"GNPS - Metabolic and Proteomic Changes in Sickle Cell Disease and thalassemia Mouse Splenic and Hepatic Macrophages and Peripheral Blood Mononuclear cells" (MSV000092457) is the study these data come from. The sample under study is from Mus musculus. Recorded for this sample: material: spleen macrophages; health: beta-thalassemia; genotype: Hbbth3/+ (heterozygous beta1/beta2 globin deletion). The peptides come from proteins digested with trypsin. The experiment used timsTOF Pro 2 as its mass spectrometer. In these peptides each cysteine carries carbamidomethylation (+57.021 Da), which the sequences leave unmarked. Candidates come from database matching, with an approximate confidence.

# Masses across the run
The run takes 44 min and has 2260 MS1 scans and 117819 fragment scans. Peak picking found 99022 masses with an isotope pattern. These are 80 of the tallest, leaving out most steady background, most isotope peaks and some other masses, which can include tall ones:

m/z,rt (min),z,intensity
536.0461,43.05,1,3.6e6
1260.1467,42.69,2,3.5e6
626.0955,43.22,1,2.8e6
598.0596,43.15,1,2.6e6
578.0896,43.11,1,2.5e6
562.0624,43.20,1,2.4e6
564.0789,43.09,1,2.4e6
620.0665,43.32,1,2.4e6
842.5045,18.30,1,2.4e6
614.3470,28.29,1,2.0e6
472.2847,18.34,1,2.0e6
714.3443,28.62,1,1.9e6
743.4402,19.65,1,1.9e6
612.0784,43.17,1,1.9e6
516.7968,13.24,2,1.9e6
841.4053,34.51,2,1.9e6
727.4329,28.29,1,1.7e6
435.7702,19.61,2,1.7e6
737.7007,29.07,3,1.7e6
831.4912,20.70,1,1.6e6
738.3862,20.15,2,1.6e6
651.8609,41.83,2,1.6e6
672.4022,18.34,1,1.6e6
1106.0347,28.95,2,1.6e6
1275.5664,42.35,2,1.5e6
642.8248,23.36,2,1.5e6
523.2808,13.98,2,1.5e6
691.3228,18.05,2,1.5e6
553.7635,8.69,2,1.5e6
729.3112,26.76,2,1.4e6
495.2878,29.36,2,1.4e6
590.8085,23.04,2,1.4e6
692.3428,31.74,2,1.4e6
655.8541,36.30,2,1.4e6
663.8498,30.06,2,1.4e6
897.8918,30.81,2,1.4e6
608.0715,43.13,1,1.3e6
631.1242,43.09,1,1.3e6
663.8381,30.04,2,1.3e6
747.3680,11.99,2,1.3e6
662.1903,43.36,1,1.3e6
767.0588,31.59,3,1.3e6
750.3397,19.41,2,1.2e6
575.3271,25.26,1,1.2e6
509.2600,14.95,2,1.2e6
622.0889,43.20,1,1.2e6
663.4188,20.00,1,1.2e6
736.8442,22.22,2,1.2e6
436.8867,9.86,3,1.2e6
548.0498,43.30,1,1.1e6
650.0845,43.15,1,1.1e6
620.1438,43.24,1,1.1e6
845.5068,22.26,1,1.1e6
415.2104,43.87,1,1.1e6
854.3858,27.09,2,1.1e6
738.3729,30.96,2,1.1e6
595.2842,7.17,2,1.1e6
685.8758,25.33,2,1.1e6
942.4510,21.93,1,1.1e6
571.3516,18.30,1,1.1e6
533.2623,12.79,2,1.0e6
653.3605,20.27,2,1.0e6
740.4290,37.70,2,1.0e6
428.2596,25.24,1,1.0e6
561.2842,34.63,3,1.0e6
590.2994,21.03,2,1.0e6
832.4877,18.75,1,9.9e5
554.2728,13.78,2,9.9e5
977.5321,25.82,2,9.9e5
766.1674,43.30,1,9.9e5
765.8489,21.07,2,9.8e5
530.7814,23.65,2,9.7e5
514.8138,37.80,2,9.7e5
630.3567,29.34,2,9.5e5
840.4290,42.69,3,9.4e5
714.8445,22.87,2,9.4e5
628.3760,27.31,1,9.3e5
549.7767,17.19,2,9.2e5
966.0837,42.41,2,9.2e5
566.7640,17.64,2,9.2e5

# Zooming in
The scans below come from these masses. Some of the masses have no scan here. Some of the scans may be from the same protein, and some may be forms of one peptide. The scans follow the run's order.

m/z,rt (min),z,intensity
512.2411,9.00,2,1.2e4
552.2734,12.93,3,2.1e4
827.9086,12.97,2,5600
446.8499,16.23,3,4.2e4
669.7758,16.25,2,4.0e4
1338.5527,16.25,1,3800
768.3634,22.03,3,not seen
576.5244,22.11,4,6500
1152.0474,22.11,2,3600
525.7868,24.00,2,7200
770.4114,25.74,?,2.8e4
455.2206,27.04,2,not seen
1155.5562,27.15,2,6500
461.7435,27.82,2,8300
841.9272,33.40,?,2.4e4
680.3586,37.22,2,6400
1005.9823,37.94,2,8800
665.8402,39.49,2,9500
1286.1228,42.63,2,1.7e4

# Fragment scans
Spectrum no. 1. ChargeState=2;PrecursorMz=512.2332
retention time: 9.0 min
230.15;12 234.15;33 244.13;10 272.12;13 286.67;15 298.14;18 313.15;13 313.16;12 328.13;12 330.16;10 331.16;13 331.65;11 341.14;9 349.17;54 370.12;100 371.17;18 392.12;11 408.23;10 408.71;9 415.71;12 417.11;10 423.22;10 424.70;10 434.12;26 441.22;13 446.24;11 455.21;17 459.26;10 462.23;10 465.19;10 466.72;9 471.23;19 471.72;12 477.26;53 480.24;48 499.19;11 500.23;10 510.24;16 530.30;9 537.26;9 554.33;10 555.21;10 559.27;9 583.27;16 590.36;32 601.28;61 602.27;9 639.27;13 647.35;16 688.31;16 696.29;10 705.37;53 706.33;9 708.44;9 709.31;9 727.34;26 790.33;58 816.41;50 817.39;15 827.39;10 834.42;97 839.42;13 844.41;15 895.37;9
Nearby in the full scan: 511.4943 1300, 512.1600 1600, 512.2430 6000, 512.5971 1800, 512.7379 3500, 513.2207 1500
Suggested sequence: [Acetyl]-M[Oxidation]EDIKDSK
Assignment confidence: high
From: Ectonucleoside triphosphate diphosphohydrolase 1 (Entpd1, P55772)
Ions assigned: 370.12 b3-CH4SO, 834.42 y7, 790.33 b6, 349.17 y3, 477.26 y4, 705.37 y6, 816.41 y7-H2O, 480.24 p-CH4SO 2+, 234.15 y2, 590.36 y5, 434.12 b3, 286.67 y5-H2O 2+, 817.39 y7-NH3, 331.16 y3-H2O, 244.13 int. KD, 459.26 y4-H2O, 408.71 y7-H2O 2+

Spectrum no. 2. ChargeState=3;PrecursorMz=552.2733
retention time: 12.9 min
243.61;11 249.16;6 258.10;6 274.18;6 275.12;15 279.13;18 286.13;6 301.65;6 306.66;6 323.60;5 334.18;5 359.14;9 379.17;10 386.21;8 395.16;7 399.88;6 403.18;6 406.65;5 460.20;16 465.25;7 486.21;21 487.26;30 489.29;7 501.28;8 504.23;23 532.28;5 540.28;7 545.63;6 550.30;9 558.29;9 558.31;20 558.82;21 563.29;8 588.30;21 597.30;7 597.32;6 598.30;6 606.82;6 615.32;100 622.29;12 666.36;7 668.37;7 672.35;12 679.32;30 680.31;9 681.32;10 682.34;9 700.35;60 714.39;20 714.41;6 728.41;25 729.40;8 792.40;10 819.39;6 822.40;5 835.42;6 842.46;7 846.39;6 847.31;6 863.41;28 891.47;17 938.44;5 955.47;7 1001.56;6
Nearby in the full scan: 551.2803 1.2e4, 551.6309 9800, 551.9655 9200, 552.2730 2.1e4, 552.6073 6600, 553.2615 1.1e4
Suggested sequence: HHQTPVYLGATAGM[Oxidation]R
Assignment confidence: high
From: Ectonucleoside triphosphate diphosphohydrolase 1 (Entpd1, P55772)
Ions assigned: 615.32 y7-CH4SO, 700.35 b6, 679.32 y7, 863.41 b7, 728.41 y8-CH4SO, 504.23 b4, 486.21 b4-H2O, 891.47 y9-CH4SO, 275.12 b2, 622.29 y6, 672.35 a6, 243.61 b4-H2O 2+, 379.17 y3, 792.40 y8, 558.29 y6-CH4SO, 682.34 b6-H2O, 386.21 y4-CH4SO, 955.47 y9, 835.42 a7, 846.39 b7-NH3, 403.18 b3, 334.18 int. YLG, 938.44 y9-NH3

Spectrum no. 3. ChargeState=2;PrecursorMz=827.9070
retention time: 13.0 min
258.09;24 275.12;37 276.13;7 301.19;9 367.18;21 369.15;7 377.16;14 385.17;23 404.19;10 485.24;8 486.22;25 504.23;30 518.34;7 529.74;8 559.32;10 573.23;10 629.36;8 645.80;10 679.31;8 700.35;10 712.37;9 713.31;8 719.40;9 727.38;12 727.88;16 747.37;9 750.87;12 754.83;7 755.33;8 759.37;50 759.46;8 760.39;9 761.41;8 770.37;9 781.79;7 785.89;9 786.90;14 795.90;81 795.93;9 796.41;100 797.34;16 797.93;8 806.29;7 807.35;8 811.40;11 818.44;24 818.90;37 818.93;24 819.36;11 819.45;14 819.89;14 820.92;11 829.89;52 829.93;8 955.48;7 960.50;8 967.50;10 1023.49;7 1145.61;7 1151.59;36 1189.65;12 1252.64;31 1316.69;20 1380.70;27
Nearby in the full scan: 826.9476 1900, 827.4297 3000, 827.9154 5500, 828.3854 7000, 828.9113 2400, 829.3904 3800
The same neutral mass as scan 2, in a different charge state and at about the same time. The peaks in common include that scan's b2, b4, b6, y7 and y9.
Suggested sequence: HHQTPVYLGATAGM[Oxidation]R
Assignment confidence: fairly high
From: Ectonucleoside triphosphate diphosphohydrolase 1 (Entpd1, P55772)
Ions assigned: 759.37 y14 2+, 818.90 p-H2O 2+, 275.12 b2, 1151.59 y11, 1252.64 y12, 504.23 b4, 1380.70 y13, 486.22 b4-H2O, 385.17 b3-H2O, 367.18 int. HQT, 1316.69 y13-CH4SO, 727.88 y14-CH4SO 2+ 13C, 727.38 y14-CH4SO 2+, 750.87 y14-NH3 2+, 700.35 b6, 679.31 y7, 955.48 y9

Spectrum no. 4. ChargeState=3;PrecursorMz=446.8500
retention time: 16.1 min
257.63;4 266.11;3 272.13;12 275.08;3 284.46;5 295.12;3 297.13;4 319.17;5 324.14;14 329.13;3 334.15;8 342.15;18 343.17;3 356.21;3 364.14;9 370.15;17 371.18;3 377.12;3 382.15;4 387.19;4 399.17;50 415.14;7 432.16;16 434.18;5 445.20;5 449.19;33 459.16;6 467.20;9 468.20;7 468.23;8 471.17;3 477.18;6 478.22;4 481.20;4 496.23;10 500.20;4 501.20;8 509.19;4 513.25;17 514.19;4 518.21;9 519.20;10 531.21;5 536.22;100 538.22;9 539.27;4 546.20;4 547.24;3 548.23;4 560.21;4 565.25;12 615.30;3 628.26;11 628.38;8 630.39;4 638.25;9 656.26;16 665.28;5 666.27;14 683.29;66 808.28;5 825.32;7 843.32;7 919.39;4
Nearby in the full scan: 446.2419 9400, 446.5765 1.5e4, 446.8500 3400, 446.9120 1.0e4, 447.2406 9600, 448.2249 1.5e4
Suggested sequence: GHFGPCFSCNR
Assignment confidence: high
From: Macrosialin (Cd68, P31996)
Ions assigned: 536.22 y4, 683.29 y5, 399.17 b4, 449.19 y3, 342.15 b3, 656.26 b6, 432.16 y3-NH3, 324.14 b3-H2O, 628.26 a6, 496.23 b5, 519.20 y4-NH3, 518.21 y4-H2O, 638.25 b6-H2O, 468.23 a5, 843.32 y6, 825.32 y6-H2O, 665.28 y5-H2O, 478.22 b5-H2O, 275.08 int. CN, 371.18 a4

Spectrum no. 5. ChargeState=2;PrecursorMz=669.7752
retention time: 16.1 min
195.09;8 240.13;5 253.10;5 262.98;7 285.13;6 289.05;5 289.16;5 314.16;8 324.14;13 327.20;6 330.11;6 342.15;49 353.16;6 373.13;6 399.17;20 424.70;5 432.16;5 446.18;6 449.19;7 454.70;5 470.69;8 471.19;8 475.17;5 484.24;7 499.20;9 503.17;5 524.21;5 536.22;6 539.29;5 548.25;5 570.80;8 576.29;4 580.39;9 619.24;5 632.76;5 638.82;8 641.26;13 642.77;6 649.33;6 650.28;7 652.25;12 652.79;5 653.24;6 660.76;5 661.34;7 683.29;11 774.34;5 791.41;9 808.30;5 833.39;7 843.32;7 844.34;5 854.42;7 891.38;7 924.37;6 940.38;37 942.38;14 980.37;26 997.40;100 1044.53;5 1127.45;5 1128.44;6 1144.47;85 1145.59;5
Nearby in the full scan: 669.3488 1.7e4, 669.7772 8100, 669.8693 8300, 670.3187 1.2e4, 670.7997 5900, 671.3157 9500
The same neutral mass as scan 4, in a different charge state and at about the same time. Shared peaks include that scan's b3, b4, y3, y4, y5 and y6.
Suggested sequence: GHFGPCFSCNR
Assignment confidence: high
From: Macrosialin (Cd68, P31996)
Ions assigned: 997.40 y8, 1144.47 y9, 342.15 b3, 940.38 y7, 980.37 y8-NH3, 399.17 b4, 641.26 y10 2+, 324.14 b3-H2O, 683.29 y5, 499.20 y8 2+, 314.16 a3, 471.19 y7 2+ 13C, 195.09 b2, 470.69 y7 2+, 449.19 y3, 843.32 y6, 1128.44 y9-NH3 13C, 536.22 y4, 660.76 p-H2O 2+, 632.76 y10-NH3 2+, 289.16 y2, 432.16 y3-NH3, 1127.45 y9-NH3

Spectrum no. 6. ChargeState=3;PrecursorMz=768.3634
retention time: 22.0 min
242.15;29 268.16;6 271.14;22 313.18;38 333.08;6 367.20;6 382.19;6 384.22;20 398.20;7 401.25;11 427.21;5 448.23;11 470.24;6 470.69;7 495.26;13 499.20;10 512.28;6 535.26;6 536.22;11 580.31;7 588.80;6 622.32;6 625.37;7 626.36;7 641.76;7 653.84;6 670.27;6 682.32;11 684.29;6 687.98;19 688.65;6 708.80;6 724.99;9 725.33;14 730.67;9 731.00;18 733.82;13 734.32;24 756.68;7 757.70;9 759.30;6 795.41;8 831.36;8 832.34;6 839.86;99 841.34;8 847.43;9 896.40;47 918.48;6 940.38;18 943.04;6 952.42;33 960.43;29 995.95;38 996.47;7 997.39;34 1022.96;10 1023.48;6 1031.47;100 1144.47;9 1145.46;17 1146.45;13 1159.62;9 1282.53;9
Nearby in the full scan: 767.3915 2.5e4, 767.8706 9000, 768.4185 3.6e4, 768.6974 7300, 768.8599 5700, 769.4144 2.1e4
Relative to scan 5, this peptide measures about 964.53 Da heavier. Recurring here: scan 5's y4, y7, y7 2+, y8, y8 2+ and y9. Shifted by that mass: that scan's b2 to 1159.62 (b11 here).
Suggested sequence: LQAAQLPDKGHFGPCFSCNR
Assignment confidence: high
From: Macrosialin (Cd68, P31996)
Ions assigned: 1031.47 y18 2+, 839.86 y14 2+, 896.40 y15 2+, 995.95 y17 2+, 313.18 b3, 997.39 y8, 242.15 b2, 960.43 y16 2+, 734.32 y12 2+ 13C, 271.14 int. QAA, 384.22 b4, 687.98 y18 3+, 731.00 y19 3+ 13C, 940.38 y7, 733.82 y12 2+, 495.26 b5-NH3, 536.22 y4, 1022.96 y18-NH3 2+, 499.20 y8 2+, 1144.47 y9, 730.67 y19 3+, 1159.62 b11, 831.36 y14-NH3 2+, 398.20 int. PDKG, 470.69 y7 2+, 580.31 b11 2+, 625.37 b6, 535.26 int. PDKGH, 653.84 b12 2+, 512.28 b5, 367.20 b4-NH3

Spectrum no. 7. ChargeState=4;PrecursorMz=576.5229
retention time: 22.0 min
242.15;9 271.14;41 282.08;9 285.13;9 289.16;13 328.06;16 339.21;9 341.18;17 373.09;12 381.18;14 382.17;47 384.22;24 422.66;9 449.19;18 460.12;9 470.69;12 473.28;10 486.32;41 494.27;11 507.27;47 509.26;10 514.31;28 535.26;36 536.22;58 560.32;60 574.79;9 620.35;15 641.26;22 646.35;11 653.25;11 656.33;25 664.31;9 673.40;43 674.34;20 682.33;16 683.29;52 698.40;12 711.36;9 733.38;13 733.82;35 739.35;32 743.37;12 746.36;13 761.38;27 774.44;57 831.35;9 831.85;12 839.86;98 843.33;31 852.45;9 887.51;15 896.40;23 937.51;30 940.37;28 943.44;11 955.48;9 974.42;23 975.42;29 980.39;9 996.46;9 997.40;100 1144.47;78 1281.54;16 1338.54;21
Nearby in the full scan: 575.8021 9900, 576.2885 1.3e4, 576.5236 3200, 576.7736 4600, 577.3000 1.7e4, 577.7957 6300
Same neutral mass as scan 6, at another charge and at about the same time. The peaks in common include scan 6's y4, y7, y7 2+, y8, y9, y12 2+, y14 2+ and y15 2+.
Suggested sequence: LQAAQLPDKGHFGPCFSCNR
Assignment confidence: high
From: Macrosialin (Cd68, P31996)
Ions assigned: 997.40 y8, 839.86 y14 2+, 1144.47 y9, 536.22 y4, 683.29 y5, 271.14 int. QAA, 535.26 int. PDKGH, 733.82 y12 2+, 843.33 y6, 940.37 y7, 384.22 b4, 896.40 y15 2+, 641.26 y10 2+, 1338.54 y11, 449.19 y3, 682.33 int. PDKGHF, 1281.54 y10, 289.16 y2, 470.69 y7 2+, 831.85 y14-NH3 2+ 13C, 494.27 b5-H2O, 242.15 b2, 664.31 y17 3+, 831.35 y14-NH3 2+

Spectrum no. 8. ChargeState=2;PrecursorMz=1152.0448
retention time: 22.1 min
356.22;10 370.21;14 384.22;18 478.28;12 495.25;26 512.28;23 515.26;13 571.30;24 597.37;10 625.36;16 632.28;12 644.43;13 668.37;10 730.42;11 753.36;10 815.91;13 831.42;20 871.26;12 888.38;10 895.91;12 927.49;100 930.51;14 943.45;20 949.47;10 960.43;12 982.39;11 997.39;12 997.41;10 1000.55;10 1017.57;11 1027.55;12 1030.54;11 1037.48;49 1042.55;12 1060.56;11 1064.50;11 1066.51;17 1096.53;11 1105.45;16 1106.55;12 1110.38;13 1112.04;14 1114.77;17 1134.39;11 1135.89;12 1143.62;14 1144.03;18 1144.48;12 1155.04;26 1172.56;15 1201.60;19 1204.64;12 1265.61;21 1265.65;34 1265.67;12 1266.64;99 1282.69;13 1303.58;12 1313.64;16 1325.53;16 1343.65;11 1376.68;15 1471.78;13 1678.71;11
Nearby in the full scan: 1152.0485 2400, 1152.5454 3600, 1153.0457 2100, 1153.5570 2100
The same neutral mass as scan 6, at another charge and at about the same time. The peaks in common include that scan's b4, b5, b6, y8 and y16 2+.
Suggested sequence: LQAAQLPDKGHFGPCFSCNR
Assignment confidence: fairly high
From: Macrosialin (Cd68, P31996)
Ions assigned: 495.25 b5-NH3, 571.30 b11-H2O 2+, 512.28 b5, 384.22 b4, 625.36 b6, 960.43 y16 2+, 997.39 y8, 1678.71 y14, 356.22 a4

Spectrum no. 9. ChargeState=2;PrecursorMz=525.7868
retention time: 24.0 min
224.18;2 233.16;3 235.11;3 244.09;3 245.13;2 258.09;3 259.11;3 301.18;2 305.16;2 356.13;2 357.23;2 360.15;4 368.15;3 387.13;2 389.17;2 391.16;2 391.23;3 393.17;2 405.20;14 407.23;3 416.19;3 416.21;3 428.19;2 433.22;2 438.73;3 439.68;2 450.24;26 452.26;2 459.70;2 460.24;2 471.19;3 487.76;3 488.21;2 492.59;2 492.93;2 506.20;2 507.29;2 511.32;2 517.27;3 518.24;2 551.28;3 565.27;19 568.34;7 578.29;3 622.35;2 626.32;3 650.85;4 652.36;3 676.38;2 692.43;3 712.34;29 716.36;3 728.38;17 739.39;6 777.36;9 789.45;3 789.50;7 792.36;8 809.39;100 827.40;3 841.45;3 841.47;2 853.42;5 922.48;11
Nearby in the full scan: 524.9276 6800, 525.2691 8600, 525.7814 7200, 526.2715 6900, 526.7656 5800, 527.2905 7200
Suggested sequence: KLPFDQFR
Assignment confidence: high
From: Ectonucleoside triphosphate diphosphohydrolase 1 (Entpd1, P55772)
Ions assigned: 809.39 y6, 712.34 y5, 450.24 y3, 565.27 y4, 405.20 y6 2+, 922.48 y7, 792.36 y6-NH3, 360.15 int. PFD, 438.73 b7 2+, 244.09 int. DQ, 305.16 y2-NH3, 488.21 int. PFDQ, 224.18 b2-H2O, 391.16 int. FDQ, 245.13 int. PF, 433.22 y3-NH3

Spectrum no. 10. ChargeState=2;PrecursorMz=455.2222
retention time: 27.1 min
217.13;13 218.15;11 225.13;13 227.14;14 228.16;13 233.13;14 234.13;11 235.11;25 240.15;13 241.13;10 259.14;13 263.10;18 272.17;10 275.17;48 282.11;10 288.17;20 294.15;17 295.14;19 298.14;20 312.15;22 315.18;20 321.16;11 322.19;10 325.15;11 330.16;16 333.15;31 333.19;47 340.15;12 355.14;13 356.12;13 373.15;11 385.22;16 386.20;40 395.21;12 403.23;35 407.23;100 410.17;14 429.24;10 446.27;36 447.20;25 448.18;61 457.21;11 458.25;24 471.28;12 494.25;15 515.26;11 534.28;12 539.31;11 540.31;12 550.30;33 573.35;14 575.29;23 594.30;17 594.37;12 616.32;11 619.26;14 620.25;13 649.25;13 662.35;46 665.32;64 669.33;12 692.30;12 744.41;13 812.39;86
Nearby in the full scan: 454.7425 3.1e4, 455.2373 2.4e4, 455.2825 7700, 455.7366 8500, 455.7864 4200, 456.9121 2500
Suggested sequence: PFDFQGAK
Assignment confidence: high
From: Ectonucleoside triphosphate diphosphohydrolase 1 (Entpd1, P55772)
Ions assigned: 812.39 y7, 665.32 y6, 448.18 int. DFQG, 275.17 y3, 386.20 y4-NH3, 403.23 y4, 550.30 y5, 333.15 int. FQG, 385.22 y4-H2O, 410.17 int. FDF, 217.13 a2, 692.30 b6, 218.15 y2

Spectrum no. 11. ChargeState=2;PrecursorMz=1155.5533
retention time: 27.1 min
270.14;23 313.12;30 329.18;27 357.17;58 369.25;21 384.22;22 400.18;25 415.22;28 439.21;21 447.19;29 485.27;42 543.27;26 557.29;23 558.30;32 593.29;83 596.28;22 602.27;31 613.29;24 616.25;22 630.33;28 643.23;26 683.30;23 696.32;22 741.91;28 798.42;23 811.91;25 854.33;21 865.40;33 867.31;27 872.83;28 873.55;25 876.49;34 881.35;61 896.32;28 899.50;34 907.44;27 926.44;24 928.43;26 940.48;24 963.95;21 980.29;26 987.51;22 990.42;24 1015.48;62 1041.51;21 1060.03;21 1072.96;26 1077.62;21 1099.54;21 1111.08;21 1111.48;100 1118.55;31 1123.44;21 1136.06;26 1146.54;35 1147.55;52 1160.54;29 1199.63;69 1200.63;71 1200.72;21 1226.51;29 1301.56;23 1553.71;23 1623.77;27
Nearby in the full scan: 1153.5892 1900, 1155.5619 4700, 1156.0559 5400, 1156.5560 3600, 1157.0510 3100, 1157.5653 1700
Suggested sequence: DIQVSSGGVLKDPCFNPGYEK
Assignment confidence: fairly high
From: Ectonucleoside triphosphate diphosphohydrolase 1 (Entpd1, P55772)
Ions assigned: 1111.48 y9, 593.29 y5, 1200.63 b12 13C, 1199.63 b12, 357.17 b3, 1146.54 p-H2O 2+, 1226.51 y10, 329.18 a3, 1623.77 y14, 543.27 b5, 613.29 b6-NH3, 616.25 int. PCFNP, 439.21 y3, 1041.51 y19 2+

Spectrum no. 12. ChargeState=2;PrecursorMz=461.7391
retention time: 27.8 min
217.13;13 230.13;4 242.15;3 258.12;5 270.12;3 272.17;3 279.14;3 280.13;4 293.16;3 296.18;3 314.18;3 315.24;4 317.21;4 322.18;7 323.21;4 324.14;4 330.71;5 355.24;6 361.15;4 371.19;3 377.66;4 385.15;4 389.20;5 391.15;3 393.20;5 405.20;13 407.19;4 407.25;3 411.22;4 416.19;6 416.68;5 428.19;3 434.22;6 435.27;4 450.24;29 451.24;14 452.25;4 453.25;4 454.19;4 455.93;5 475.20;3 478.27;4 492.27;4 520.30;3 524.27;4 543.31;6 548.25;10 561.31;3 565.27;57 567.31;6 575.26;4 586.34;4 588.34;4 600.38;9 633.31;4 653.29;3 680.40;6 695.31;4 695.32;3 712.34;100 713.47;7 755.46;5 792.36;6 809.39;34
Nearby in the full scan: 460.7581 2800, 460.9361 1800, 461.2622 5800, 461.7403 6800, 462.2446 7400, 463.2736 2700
Against scan 9, this peptide measures about 128.10 Da lighter. The peaks in common include scan 9's y3, y4, y5, y6 and y6 2+.
Suggested sequence: LPFDQFR
Assignment confidence: high
From: Ectonucleoside triphosphate diphosphohydrolase 1 (Entpd1, P55772)
Ions assigned: 712.34 y5, 565.27 y4, 809.39 y6, 450.24 y3, 405.20 y6 2+, 548.25 y4-NH3, 322.18 y2, 792.36 y6-NH3, 695.31 y5-NH3

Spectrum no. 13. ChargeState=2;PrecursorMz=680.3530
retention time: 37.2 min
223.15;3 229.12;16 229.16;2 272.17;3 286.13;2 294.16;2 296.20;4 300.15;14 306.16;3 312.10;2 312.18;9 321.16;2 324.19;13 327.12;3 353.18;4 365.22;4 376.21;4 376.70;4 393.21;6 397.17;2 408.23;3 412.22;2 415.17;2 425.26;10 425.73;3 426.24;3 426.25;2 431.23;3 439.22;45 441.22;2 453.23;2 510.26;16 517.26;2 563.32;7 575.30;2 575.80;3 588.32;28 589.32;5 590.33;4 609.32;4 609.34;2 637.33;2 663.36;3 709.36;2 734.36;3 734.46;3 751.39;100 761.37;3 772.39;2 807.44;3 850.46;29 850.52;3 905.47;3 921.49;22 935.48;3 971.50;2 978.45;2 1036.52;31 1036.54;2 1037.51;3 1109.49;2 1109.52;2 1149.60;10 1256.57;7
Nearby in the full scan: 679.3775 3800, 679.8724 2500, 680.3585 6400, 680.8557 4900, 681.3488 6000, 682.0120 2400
Suggested sequence: [Gln->pyro-Glu]-QVLDAVYYLHR
Assignment confidence: high
From: Calcium/calmodulin-dependent protein kinase type 1D (Camk1d, Q8BW96)
Ions assigned: 751.39 y5, 439.22 b4, 1036.52 y8, 850.46 y6, 588.32 y4, 921.49 y7, 510.26 b5, 229.12 int. LD, 300.15 int. LDA, 324.19 b3, 425.26 y3, 1149.60 y9, 312.18 y2, 296.20 a3, 609.32 b6, 734.36 y5-NH3, 425.73 y6 2+, 408.23 y3-NH3, 575.30 y9 2+, 772.39 b7

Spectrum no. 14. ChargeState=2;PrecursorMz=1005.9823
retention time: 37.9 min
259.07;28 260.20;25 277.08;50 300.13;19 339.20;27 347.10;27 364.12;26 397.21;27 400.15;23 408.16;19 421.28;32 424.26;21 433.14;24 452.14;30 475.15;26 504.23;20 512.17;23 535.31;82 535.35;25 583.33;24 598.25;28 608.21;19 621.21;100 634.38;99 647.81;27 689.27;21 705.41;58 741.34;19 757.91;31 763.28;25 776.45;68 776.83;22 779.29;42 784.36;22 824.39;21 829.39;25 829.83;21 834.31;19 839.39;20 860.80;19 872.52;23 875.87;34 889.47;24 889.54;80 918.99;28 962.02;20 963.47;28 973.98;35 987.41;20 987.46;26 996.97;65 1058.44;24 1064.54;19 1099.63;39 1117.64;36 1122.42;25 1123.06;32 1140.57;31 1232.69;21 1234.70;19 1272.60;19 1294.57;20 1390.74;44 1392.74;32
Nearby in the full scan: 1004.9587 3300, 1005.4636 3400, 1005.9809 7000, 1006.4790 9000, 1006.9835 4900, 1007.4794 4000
Suggested sequence: M[Oxidation]ESEQSADEVLAAVSTSLK
Assignment confidence: high
From: Ectonucleoside triphosphate diphosphohydrolase 1 (Entpd1, P55772)
Ions assigned: 621.21 b5, 634.38 y6, 535.31 y5, 889.54 y9, 776.45 y8, 996.97 p-H2O 2+, 705.41 y7, 277.08 b2, 1390.74 y14, 779.29 b7, 1099.63 y11-H2O, 1117.64 y11, 973.98 p-CH4SO 2+, 259.07 b2-H2O, 364.12 b3, 475.15 b4-H2O, 1122.42 b10, 260.20 y2, 872.52 y9-NH3, 1232.69 y12

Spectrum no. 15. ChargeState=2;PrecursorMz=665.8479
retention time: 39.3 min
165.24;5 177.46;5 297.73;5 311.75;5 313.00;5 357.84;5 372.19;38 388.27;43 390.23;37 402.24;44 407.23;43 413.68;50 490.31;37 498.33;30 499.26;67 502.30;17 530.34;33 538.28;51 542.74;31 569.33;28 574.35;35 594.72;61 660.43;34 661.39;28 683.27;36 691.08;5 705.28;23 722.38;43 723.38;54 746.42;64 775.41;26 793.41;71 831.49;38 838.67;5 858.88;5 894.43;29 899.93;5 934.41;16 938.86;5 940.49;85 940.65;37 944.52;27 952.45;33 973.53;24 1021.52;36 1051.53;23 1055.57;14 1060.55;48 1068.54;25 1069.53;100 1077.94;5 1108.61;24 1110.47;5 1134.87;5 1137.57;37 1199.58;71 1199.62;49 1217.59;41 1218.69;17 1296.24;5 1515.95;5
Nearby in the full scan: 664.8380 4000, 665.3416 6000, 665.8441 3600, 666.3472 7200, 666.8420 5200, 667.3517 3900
Suggested sequence: no peptide assigned

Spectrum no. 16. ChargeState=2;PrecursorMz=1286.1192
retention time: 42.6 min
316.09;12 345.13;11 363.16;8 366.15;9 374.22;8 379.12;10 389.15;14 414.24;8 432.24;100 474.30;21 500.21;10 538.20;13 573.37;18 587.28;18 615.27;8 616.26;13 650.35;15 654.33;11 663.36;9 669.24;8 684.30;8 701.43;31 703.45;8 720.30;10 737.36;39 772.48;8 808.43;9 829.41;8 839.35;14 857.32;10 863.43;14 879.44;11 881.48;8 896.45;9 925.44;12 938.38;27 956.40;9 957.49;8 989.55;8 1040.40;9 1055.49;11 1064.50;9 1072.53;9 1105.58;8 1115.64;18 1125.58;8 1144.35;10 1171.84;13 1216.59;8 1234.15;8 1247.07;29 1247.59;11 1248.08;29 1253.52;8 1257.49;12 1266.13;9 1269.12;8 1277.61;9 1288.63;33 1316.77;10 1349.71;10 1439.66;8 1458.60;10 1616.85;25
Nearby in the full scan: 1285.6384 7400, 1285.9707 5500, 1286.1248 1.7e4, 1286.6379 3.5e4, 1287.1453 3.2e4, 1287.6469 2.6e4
Suggested sequence: TDEIGAYLAECMELSTELIPTSK
Assignment confidence: low
From: Ectonucleoside triphosphate diphosphohydrolase 1 (Entpd1, P55772), if the peptide is right
Ions assigned: 432.24 y4, 587.28 b6, 863.43 b8, 1277.61 p-NH3 2+, 414.24 y4-H2O

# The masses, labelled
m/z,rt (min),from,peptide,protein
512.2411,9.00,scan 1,[Acetyl]-M[Oxidation]EDIKDSK,Entpd1
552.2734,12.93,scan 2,HHQTPVYLGATAGM[Oxidation]R,Entpd1
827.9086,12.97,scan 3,HHQTPVYLGATAGM[Oxidation]R,Entpd1
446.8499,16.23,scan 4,GHFGPCFSCNR,Cd68
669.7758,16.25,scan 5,GHFGPCFSCNR,Cd68
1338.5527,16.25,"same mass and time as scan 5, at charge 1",GHFGPCFSCNR,Cd68
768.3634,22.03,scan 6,LQAAQLPDKGHFGPCFSCNR,Cd68
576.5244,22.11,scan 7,LQAAQLPDKGHFGPCFSCNR,Cd68
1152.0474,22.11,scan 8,LQAAQLPDKGHFGPCFSCNR,Cd68
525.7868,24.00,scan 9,KLPFDQFR,Entpd1
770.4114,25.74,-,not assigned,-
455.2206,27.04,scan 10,PFDFQGAK,Entpd1
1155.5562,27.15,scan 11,DIQVSSGGVLKDPCFNPGYEK,Entpd1
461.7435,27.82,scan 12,LPFDQFR,Entpd1
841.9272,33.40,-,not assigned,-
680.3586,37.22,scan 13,[Gln->pyro-Glu]-QVLDAVYYLHR,Camk1d
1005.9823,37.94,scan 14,M[Oxidation]ESEQSADEVLAAVSTSLK,Entpd1
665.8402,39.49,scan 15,not assigned,-
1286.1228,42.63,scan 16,TDEIGAYLAECMELSTELIPTSK (uncertain),"Entpd1, if the peptide is right"

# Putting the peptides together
- Scans 1, 2, 3, 9, 10, 11, 12 and 14: 7 peptides of Ectonucleoside triphosphate diphosphohydrolase 1 (Entpd1, P55772). These scans cover residues 1-8, 121-135, 139-157, 160-167, 268-288 and 307-314 of its 510 residues. Scan 16 may belong here too.
- Scans 4, 5, 6, 7 and 8: 2 peptides of Macrosialin (Cd68, P31996). These scans cover residues 269-288 of its 326 residues.